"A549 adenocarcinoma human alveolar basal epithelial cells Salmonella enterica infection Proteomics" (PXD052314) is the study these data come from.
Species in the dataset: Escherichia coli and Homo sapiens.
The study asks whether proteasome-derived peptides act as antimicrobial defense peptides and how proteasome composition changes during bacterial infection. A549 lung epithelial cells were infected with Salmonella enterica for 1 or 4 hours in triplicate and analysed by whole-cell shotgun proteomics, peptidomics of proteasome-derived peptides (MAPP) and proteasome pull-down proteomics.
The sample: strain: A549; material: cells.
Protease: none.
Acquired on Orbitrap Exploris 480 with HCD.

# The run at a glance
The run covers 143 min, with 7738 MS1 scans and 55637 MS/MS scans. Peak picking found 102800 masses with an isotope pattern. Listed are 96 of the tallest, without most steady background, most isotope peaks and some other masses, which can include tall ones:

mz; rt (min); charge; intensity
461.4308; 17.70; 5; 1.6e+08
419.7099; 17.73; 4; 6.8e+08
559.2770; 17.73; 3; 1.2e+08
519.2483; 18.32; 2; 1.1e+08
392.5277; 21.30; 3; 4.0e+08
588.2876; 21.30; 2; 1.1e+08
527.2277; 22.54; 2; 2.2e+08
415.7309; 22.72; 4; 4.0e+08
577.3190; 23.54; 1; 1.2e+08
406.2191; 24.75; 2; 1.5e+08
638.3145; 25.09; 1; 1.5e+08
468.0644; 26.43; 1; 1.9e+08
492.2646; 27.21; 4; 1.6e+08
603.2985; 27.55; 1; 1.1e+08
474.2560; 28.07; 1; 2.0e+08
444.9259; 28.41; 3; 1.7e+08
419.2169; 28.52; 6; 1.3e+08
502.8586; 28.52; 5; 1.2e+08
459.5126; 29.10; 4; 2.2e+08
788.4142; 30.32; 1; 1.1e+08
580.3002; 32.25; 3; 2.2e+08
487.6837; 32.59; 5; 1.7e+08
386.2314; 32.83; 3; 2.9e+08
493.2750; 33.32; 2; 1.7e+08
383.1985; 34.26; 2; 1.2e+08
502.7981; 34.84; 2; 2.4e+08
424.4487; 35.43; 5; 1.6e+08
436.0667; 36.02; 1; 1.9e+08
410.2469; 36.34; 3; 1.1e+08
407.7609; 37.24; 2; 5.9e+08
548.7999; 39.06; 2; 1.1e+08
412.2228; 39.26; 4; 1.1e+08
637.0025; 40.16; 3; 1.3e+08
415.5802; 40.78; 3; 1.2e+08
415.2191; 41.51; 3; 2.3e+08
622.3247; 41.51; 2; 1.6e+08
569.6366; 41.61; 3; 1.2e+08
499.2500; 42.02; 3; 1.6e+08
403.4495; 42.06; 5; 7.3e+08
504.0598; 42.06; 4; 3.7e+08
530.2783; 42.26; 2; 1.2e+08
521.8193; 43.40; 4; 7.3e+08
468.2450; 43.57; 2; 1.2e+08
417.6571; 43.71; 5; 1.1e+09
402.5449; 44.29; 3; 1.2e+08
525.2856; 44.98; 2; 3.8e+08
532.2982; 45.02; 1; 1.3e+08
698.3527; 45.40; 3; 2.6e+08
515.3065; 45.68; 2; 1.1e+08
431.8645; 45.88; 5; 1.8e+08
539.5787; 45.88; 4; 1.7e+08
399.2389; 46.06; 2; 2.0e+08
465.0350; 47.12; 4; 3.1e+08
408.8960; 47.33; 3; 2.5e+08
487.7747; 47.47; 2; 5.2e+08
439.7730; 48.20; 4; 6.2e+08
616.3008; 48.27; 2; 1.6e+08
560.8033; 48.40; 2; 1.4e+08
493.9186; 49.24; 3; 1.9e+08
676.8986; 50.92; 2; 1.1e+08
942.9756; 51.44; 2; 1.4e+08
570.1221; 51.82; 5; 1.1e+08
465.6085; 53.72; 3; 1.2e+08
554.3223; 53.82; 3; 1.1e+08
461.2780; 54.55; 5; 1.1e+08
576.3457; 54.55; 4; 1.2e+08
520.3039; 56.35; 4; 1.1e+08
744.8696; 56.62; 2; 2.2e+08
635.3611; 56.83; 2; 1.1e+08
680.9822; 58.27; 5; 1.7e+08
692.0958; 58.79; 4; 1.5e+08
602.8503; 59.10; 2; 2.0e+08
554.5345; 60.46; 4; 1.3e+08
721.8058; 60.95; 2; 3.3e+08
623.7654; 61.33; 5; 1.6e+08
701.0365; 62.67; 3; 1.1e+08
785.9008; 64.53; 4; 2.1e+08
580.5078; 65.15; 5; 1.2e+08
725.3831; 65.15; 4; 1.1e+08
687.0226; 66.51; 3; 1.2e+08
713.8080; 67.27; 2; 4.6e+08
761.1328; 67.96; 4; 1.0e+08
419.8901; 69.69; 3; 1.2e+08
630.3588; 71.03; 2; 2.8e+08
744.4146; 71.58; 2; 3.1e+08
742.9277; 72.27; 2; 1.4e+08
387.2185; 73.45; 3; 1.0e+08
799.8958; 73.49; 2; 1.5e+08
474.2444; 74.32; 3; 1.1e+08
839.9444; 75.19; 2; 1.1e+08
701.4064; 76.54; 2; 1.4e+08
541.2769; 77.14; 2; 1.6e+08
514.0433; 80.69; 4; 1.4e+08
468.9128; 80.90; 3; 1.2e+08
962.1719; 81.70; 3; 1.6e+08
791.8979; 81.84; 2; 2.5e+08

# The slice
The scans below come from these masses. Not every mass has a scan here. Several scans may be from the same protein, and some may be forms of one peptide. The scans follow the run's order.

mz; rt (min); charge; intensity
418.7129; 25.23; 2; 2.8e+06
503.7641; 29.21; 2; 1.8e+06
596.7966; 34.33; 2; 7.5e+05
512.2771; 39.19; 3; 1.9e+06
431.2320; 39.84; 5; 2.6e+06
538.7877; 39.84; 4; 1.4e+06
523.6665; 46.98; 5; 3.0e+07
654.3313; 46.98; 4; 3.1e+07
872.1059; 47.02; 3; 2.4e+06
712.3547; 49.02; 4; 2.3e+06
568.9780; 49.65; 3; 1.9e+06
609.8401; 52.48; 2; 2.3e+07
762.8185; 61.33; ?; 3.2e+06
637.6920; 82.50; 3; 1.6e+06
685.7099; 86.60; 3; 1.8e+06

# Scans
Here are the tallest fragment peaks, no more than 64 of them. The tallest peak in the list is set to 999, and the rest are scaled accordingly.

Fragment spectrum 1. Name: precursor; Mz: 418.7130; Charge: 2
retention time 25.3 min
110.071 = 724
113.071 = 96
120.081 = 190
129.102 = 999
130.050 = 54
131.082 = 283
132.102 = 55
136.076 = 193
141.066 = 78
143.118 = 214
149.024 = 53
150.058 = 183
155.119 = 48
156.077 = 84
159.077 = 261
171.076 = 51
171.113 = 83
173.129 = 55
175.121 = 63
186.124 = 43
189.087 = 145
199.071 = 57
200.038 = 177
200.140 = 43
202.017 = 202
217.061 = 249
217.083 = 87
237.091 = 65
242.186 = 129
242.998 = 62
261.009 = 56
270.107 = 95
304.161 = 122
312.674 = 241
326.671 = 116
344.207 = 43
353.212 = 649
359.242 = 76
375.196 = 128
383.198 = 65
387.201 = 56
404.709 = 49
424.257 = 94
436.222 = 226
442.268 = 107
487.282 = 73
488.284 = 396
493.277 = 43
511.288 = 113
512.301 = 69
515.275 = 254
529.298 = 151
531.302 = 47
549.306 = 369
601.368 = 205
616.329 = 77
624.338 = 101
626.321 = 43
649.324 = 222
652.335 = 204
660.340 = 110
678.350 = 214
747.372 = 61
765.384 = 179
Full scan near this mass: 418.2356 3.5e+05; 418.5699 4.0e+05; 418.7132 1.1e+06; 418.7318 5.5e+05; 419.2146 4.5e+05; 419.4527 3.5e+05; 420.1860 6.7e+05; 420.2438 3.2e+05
Suggested sequence: ASELKASM, confident
From: Annexin A2 (ANXA2, P07355) (or a close relative)
Peak assignments: y5 = 549.306, a2 = 131.082, b2 = 159.077, y4 = 436.222, y6 = 678.350, y1 = 150.058, y7 = 765.384, b5 = 529.298, b5-H2O = 511.288, y6-H2O = 660.340, int(ELKA) = 442.268, b3-H2O = 270.107, b2-H2O = 141.066, y2 = 237.091, y7++ = 383.198, y7-H2O = 747.372, y5-H2O = 531.302

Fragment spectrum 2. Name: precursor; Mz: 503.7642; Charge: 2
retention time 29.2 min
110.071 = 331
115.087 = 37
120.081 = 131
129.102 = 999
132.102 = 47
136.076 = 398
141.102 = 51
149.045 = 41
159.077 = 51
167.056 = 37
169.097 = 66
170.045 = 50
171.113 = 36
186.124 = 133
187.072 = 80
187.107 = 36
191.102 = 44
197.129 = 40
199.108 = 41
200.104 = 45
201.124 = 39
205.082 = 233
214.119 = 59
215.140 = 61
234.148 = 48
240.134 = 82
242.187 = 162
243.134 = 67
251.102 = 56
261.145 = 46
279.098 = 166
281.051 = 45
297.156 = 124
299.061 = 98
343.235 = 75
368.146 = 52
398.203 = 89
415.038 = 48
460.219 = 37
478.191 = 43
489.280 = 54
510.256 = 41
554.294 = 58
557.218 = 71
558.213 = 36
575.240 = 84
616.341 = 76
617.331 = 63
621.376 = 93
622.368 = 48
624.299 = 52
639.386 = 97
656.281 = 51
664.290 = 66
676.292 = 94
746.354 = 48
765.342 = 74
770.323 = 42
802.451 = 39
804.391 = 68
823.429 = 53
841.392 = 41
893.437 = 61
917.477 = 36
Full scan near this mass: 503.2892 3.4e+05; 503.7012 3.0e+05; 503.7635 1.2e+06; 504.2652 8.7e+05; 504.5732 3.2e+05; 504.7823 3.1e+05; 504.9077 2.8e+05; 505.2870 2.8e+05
Suggested sequence: LKTPAQYDA, confident
From: Annexin A2 (ANXA2, P07355) (or a close relative)
Peak assignments: imm Y = 136.076, y2 = 205.082, b2 = 242.187, int(PAQ) = 297.156, b6 = 639.386, b6-H2O = 621.376, int(TPAQ) = 398.203, y2-H2O = 187.072, b3 = 343.235, y7 = 765.342, y6 = 664.290, y8 = 893.437, y3 = 368.146, y4-H2O = 478.191, b7 = 802.451, int(PAQY) = 460.219, b8 = 917.477

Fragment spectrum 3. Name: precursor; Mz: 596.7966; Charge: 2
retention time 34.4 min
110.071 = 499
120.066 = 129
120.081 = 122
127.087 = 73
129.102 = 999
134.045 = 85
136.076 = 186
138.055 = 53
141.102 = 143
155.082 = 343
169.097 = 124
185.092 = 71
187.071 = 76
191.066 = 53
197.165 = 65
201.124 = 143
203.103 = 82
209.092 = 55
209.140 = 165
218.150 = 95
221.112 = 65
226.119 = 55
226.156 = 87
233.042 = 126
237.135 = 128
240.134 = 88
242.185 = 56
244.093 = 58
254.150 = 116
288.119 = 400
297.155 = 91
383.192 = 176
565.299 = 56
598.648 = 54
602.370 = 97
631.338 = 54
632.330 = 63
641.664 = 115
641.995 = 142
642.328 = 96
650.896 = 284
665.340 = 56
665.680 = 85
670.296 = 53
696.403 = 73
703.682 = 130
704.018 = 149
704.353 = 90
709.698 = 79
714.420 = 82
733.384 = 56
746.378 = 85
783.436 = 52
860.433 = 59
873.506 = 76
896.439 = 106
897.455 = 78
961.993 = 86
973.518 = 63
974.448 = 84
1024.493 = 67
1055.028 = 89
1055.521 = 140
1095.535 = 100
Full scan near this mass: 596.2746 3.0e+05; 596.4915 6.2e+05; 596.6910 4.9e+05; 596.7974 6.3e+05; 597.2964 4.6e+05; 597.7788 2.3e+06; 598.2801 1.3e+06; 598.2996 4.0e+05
Suggested sequence: PAQYDASELKA, fairly confident
From: Annexin A2 (ANXA2, P07355) (or a close relative)
Peak assignments: imm Y = 136.076, a2 = 141.102, y2-NH3 = 201.124, b2 = 169.097, y8 = 896.439, y10 = 1095.535, y2 = 218.150, b3 = 297.155, y9 = 1024.493, y7 = 733.384

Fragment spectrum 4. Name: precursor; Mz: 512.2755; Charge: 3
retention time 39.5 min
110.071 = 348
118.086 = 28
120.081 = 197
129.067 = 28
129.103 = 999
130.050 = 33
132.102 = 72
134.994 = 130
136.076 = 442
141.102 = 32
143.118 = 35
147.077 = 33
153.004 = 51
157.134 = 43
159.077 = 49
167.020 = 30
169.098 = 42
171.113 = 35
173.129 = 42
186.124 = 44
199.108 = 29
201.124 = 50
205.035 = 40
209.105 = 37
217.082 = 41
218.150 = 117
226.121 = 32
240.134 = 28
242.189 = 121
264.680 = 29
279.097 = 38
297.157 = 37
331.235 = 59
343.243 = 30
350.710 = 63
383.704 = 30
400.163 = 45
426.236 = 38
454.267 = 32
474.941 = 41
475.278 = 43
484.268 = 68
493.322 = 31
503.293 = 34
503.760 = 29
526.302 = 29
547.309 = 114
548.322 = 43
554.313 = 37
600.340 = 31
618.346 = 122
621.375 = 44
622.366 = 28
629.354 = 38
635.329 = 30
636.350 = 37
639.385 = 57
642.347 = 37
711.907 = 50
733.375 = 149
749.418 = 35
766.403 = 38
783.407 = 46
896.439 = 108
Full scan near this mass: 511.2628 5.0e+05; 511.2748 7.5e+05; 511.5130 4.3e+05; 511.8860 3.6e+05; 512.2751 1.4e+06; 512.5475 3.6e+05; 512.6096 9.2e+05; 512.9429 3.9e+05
Relative to scan 3, this peptide measures about 342.23 Da heavier. Shared peaks include that scan's y2, y7 and y8. Shifted by that mass: scan 3's b3 to 639.385 (b6 here).
Suggested sequence: LKTPAQYDASELKA, confident
From: Annexin A2 (ANXA2, P07355) (or a close relative)
Peak assignments: imm Y = 136.076, y7 = 733.375, y6 = 618.346, b2 = 242.189, y2 = 218.150, y5 = 547.309, y8 = 896.439, y3 = 331.235, b6 = 639.385, y2-NH3 = 201.124, b6-H2O = 621.375, int(PAQ) = 297.157, y6-H2O = 600.340

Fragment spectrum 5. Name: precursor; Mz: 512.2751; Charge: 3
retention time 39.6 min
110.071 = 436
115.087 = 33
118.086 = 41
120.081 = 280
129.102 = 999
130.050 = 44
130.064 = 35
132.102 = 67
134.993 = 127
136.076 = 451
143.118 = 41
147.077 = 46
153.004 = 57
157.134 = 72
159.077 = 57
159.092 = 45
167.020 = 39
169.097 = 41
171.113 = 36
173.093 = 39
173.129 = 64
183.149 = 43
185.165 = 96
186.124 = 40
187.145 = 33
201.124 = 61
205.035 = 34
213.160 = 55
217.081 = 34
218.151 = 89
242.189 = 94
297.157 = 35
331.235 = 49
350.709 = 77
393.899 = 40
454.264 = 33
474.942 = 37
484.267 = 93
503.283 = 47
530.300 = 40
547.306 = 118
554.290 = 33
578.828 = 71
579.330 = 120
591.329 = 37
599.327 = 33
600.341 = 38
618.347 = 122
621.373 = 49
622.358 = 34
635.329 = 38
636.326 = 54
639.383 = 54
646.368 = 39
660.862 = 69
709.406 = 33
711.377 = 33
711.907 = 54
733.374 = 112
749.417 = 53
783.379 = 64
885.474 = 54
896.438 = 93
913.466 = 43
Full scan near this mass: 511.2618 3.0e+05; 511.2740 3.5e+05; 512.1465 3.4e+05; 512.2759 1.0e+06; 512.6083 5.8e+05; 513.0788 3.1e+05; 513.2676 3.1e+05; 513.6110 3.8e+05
The same precursor as scan 4 and at about the same time. The peaks in common include scan 4's b2, b6, y2, y3, y5, y6, y7 and y8.
Suggested sequence: LKTPAQYDASELKA, confident
From: Annexin A2 (ANXA2, P07355) (or a close relative)
Peak assignments: imm Y = 136.076, y6 = 618.347, y5 = 547.306, y7 = 733.374, b2 = 242.189, y8 = 896.438, y2 = 218.151, y2-NH3 = 201.124, b6 = 639.383, y3 = 331.235, b6-H2O = 621.373, y6-H2O = 600.341, int(PAQ) = 297.157, b6-NH3 = 622.358, y13++ = 711.377

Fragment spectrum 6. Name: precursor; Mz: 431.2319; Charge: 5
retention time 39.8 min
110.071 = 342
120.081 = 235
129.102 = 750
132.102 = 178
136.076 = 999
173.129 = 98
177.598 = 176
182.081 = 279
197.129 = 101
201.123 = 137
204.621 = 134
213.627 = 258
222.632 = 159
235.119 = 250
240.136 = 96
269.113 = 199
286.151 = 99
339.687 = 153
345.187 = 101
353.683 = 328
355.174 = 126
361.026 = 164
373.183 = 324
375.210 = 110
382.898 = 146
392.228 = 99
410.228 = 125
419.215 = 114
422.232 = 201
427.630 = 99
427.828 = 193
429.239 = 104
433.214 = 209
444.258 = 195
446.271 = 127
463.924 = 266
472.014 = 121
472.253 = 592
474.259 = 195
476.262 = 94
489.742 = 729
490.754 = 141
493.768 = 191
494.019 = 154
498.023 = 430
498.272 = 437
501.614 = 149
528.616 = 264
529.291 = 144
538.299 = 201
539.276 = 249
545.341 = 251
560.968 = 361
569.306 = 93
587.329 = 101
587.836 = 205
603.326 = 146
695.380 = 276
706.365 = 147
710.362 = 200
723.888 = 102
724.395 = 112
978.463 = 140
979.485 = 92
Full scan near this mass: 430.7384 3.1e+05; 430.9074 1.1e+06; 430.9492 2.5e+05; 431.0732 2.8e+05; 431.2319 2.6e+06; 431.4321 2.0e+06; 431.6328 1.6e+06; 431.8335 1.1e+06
Suggested sequence: ERSVPHLQKVFDRYKSY, confident
From: Annexin A2 (ANXA2, P07355) (or a close relative)
Peak assignments: imm Y = 136.076, y7++ = 489.742, b4 = 472.253, y13+++ = 560.968, imm H = 110.071, b6++ = 353.683, b3 = 373.183, y1 = 182.081, y12+++ = 528.616, int(PH) = 235.119, y8++ = 539.276, imm F = 120.081, b10++ = 587.836, b9++ = 538.299, b12-NH3++ = 710.362, y2 = 269.113, a4 = 444.258, b8++ = 474.259, p-NH3^5 = 427.828, b6 = 706.365, y9++ = 603.326, b9-H2O++ = 529.291, y7 = 978.463, b3-H2O = 355.174, b7++ = 410.228, y11++ iso1 = 724.395, y11++ = 723.888, a3 = 345.187, int(VP) = 197.129, p-H2O^5 = 427.630, b10+++ = 392.228, b2 = 286.151, int(PHLQ) = 476.262, b5 = 569.306

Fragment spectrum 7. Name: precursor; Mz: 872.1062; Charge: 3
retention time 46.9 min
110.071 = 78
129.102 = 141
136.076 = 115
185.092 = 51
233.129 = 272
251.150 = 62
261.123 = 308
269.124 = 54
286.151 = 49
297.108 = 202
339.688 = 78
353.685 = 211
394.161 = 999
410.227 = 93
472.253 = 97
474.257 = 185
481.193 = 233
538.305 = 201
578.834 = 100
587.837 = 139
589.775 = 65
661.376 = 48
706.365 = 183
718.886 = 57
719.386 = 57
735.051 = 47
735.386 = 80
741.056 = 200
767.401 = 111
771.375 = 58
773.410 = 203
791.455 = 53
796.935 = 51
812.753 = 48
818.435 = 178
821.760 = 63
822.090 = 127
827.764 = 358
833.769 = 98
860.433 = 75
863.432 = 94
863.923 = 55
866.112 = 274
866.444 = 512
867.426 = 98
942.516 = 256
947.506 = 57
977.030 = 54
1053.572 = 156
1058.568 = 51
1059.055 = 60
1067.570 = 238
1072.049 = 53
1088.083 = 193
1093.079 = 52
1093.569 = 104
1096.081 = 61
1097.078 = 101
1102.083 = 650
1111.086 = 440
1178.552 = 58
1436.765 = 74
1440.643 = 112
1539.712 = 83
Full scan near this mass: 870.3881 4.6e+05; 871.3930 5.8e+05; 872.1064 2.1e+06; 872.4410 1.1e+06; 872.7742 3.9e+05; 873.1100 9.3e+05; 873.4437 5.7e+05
Compared with scan 6, the neutral mass is about 462.17 Da heavier. Shared peaks include scan 6's b2, b4, b6, b6++, b7++, b8++, b9++ and b10++. Shifted by that mass: that scan's y7 to 1440.643 (y11 here).
Suggested sequence: ERSVPHLQKVFDRYKSYSPYD, confident
From: Annexin A2 (ANXA2, P07355) (or a close relative)
Peak assignments: y3 = 394.161, b18-H2O++ = 1102.083, p-H2O+++ iso1 = 866.444, b18++ = 1111.086, int(PY) = 261.123, p-H2O+++ = 866.112, int(PY-CO) = 233.129, b15++ = 942.516, b17++ = 1067.570, y4 = 481.193, b6++ = 353.685, y2 = 297.108, b9++ = 538.305, b8++ = 474.257, b6 = 706.365, b10++ = 587.837, imm Y = 136.076, y11 = 1440.643, b10-H2O++ = 578.834, b4 = 472.253, b7++ = 410.227, y12 = 1539.712, imm H = 110.071, b12 = 1436.765, y9++ = 589.775, int(HL) = 251.150, b17-NH3++ = 1059.055, y9 = 1178.552, b12++ iso1 = 719.386, b12++ = 718.886, b8 = 947.506, b16-H2O++ = 977.030, b2-NH3 = 269.124, b13++ = 796.935, int(SP) = 185.092, b9-NH3 = 1058.568, b2 = 286.151, b11++ = 661.376

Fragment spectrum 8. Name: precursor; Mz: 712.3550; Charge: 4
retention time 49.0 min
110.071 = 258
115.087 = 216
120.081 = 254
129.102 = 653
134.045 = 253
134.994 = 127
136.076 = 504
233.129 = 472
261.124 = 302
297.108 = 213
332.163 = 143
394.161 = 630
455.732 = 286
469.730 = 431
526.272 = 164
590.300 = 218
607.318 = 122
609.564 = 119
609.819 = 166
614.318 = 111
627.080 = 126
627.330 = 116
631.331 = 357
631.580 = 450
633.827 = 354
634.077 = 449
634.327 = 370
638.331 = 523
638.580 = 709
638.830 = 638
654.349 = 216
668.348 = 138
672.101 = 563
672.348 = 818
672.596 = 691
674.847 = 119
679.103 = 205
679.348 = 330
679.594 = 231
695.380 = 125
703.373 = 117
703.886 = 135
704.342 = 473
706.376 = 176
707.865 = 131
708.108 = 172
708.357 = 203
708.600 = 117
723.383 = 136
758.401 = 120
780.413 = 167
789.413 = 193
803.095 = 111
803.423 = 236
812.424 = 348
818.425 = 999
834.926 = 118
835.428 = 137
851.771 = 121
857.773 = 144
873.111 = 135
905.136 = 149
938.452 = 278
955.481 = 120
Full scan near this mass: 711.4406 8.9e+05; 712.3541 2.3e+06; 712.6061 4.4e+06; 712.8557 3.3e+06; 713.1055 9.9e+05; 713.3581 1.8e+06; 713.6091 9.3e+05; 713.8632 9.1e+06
Against scan 7, the neutral mass is about 232.09 Da heavier. Recurring here: scan 7's y2 and y3. Moved by the same mass, divided by the ion's charge: scan 7's b4 to 704.342 (b6 here), b6 to 938.452 (b8 here), b6++ to 469.730 (b8++ here), b7++ to 526.272 (b9++ here), b8++ to 590.300 (b10++ here).
Suggested sequence: MTERSVPHLQKVFDRYKSYSPYD, confident
From: Annexin A2 (ANXA2, P07355) (or a close relative)
Peak assignments: b20+++ = 818.425, y3 = 394.161, imm Y = 136.076, b6 = 704.342, b8++ = 469.730, b8 = 938.452, imm H = 110.071, imm F = 120.081, y1 = 134.045, y22++++ = 679.594, b10++ = 590.300, b11++ = 654.349, y2 = 297.108, p-NH3++++ iso1 = 708.357, b19+++ = 789.413, p-NH3++++ = 708.108, b9++ = 526.272, b22+++ = 905.136, b14++ iso1 = 835.428, b12++ = 703.886, b12-NH3++ = 695.380, b14++ = 834.926

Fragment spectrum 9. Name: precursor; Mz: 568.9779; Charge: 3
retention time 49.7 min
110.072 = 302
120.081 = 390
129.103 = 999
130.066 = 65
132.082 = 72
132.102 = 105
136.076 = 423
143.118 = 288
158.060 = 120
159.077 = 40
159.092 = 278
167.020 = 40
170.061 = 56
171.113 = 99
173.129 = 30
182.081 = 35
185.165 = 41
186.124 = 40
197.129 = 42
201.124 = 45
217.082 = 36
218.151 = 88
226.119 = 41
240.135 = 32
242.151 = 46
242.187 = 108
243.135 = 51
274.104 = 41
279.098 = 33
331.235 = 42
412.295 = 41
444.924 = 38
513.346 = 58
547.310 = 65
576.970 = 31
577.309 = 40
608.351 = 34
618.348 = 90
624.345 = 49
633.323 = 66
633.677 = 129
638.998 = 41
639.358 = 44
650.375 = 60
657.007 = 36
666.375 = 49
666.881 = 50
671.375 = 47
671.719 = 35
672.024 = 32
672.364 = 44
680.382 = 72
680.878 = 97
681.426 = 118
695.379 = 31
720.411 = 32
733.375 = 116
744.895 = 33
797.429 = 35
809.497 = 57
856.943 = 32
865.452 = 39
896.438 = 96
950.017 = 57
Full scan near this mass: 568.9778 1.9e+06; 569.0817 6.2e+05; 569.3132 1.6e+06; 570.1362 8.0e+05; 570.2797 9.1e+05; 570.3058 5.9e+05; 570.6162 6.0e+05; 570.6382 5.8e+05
Relative to scan 4, the neutral mass is about 170.11 Da heavier. The peaks in common include that scan's y2, y3, y5, y6, y7 and y8. Moved by the same mass: scan 4's b2 to 412.295 (b4 here), b6 to 809.497 (b8 here).
Suggested sequence: GLLKTPAQYDASELKA, confident
From: Annexin A2 (ANXA2, P07355) (or a close relative)
Peak assignments: imm Y = 136.076, a2 = 143.118, b7 = 681.426, y7 = 733.375, b2 = 171.113, y8 = 896.438, y6 = 618.348, y2 = 218.151, y5 = 547.310, b5 = 513.346, b8 = 809.497, y2-NH3 = 201.124, y3 = 331.235, int(DAS) = 274.104, b4 = 412.295

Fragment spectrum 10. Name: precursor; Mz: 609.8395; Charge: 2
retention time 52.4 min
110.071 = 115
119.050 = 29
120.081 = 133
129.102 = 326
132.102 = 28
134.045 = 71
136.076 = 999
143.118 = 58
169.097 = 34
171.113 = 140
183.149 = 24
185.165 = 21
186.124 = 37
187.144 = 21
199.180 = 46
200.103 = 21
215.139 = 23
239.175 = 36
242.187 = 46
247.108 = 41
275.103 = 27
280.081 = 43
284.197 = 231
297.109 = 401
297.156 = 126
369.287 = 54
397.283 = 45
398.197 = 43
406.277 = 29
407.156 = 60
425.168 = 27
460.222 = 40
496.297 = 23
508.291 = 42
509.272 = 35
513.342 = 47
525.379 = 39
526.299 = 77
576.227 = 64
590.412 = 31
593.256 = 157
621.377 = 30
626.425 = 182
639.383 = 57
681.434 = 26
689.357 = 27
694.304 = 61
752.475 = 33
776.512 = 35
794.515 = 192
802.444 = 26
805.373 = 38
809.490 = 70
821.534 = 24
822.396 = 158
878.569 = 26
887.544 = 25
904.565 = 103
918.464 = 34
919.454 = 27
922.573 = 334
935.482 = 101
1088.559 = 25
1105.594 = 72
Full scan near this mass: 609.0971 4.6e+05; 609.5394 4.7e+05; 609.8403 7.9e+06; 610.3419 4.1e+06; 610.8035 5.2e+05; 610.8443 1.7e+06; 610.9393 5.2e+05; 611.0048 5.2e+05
Suggested sequence: LGLLKTPAQYD, confident
From: Annexin A2 (ANXA2, P07355) (or a close relative)
Peak assignments: imm Y = 136.076, y2 = 297.109, b9 = 922.573, b3 = 284.197, b8 = 794.515, b6 = 626.425, y7 = 822.396, y5 = 593.256, b2 = 171.113, int(PAQ) = 297.156, b9-H2O = 904.565, y8 = 935.482, y10 = 1105.594, y1 = 134.045, y5-NH3 = 576.227, y6 = 694.304, y3-H2O = 407.156, a2 = 143.118, a4 = 369.287, int(LK) = 242.187, b4 = 397.283, int(PAQY) = 460.222, b5 = 525.379, y7-NH3 = 805.373, b8-H2O = 776.512, int(PA) = 169.097, y8-NH3 = 918.464, y3 = 425.168, y10-NH3 = 1088.559, int(AQ) = 200.103

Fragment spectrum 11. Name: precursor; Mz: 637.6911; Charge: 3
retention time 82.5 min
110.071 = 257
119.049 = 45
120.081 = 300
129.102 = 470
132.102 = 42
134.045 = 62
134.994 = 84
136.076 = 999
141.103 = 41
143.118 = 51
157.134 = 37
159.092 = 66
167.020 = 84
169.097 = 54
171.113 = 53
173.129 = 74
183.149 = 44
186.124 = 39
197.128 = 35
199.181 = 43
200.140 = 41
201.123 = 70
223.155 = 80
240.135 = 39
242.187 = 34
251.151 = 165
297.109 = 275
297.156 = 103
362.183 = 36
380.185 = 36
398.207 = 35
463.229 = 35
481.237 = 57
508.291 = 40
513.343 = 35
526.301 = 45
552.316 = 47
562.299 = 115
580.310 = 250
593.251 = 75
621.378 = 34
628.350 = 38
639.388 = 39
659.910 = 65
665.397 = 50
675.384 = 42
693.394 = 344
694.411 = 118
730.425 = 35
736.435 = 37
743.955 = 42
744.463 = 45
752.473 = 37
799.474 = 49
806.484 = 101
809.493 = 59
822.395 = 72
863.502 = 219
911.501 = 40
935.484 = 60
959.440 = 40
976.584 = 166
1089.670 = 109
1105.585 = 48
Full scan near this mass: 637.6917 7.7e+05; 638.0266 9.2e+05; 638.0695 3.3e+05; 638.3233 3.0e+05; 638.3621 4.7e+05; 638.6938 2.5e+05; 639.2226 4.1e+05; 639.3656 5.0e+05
Against scan 10, the neutral mass is about 692.39 Da heavier. Recurring here: that scan's y1, y2, y7, y8 and y10. Moved by the same mass: that scan's b2 to 863.502 (b8 here), b3 to 976.584 (b9 here), b4 to 1089.670 (b10 here).
Suggested sequence: HLETVILGLLKTPAQYD, confident
From: Annexin A2 (ANXA2, P07355) (or a close relative)
Peak assignments: imm Y = 136.076, b6 = 693.394, y2 = 297.109, imm H = 110.071, b5 = 580.310, b8 = 863.502, b9 = 976.584, b2 = 251.151, b5-H2O = 562.299, b10 = 1089.670, int(PAQ) = 297.156, b7 = 806.484, a2 = 223.155, int(TV-CO) = 173.129, y7 = 822.395, int(TV) = 201.123, b12++ = 659.910, y1 = 134.045, y8 = 935.484, b4 = 481.237, int(PA) = 169.097, int(LG) = 171.113, int(LG-CO) = 143.118, a6 = 665.397, b15-NH3++ = 799.474, y10 = 1105.585, a5 = 552.316, b14++ iso1 = 744.463, b6-H2O = 675.384, b14++ = 743.955, int(PA-CO) = 141.103, b3-H2O = 362.183, b4-H2O = 463.229, int(TPAQ) = 398.207, int(LK) = 242.187

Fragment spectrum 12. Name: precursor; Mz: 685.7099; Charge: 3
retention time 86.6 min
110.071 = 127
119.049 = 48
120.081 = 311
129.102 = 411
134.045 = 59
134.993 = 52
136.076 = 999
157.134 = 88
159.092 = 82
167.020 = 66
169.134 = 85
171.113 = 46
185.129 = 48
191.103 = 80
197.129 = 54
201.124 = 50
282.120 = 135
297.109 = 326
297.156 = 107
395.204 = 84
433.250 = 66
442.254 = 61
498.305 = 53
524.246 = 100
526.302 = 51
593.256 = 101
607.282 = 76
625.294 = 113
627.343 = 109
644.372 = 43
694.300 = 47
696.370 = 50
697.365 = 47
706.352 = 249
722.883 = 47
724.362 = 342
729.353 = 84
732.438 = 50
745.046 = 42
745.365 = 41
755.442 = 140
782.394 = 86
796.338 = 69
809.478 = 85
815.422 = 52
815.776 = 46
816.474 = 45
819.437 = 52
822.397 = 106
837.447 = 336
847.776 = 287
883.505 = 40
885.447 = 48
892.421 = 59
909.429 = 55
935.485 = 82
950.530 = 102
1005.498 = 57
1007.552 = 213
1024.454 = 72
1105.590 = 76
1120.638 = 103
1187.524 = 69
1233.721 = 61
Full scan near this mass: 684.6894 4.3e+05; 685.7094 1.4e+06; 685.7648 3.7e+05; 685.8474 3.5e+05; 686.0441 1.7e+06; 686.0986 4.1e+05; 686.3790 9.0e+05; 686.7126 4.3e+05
Against scan 11, the neutral mass is about 144.06 Da heavier. Shared peaks include scan 11's y1, y2, y7, y8 and y10. Moved by the same mass: scan 11's b2 to 395.204 (b4 here), b4 to 625.294 (b6 here), b5 to 724.362 (b7 here), b6 to 837.447 (b8 here), b7 to 950.530 (b9 here).
Suggested sequence: SGHLETVILGLLKTPAQYD, confident
From: Annexin A2 (ANXA2, P07355) (or a close relative)
Peak assignments: imm Y = 136.076, b7 = 724.362, b8 = 837.447, y2 = 297.109, b7-H2O = 706.352, b10 = 1007.552, b3 = 282.120, imm H = 110.071, b6 = 625.294, int(PAQ) = 297.156, y7 = 822.397, b11 = 1120.638, b9 = 950.530, y5 = 593.256, b5 = 524.246, b4 = 395.204, y8 = 935.485, y10 = 1105.590, b6-H2O = 607.282, b12 = 1233.721, y1 = 134.045, b8-H2O = 819.437, a7 = 696.370, int(TV) = 201.124, y6 = 694.300, int(LG) = 171.113

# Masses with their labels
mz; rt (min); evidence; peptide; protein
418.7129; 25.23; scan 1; ASELKASM; ANXA2 (or a close relative)
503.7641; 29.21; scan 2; LKTPAQYDA; ANXA2 (or a close relative)
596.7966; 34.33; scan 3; PAQYDASELKA; ANXA2 (or a close relative)
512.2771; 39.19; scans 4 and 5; LKTPAQYDASELKA; ANXA2 (or a close relative)
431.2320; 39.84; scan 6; ERSVPHLQKVFDRYKSY; ANXA2 (or a close relative)
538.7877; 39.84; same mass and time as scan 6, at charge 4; ERSVPHLQKVFDRYKSY; ANXA2 (or a close relative)
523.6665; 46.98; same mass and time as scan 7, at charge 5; ERSVPHLQKVFDRYKSYSPYD; ANXA2 (or a close relative)
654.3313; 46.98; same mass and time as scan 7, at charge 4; ERSVPHLQKVFDRYKSYSPYD; ANXA2 (or a close relative)
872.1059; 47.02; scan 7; ERSVPHLQKVFDRYKSYSPYD; ANXA2 (or a close relative)
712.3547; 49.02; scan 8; MTERSVPHLQKVFDRYKSYSPYD; ANXA2 (or a close relative)
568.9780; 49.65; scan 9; GLLKTPAQYDASELKA; ANXA2 (or a close relative)
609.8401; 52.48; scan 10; LGLLKTPAQYD; ANXA2 (or a close relative)
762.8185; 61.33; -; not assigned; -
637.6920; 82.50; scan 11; HLETVILGLLKTPAQYD; ANXA2 (or a close relative)
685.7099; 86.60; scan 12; SGHLETVILGLLKTPAQYD; ANXA2 (or a close relative)

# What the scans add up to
- Scans 1, 2, 3, 4, 5, 6, 7, 8, 9, 10, 11 and 12: 11 peptides of Annexin A2 (ANXA2, P07355). These scans cover residues 92-118 and 217-239 of its 339 residues. Each could also come from a close relative.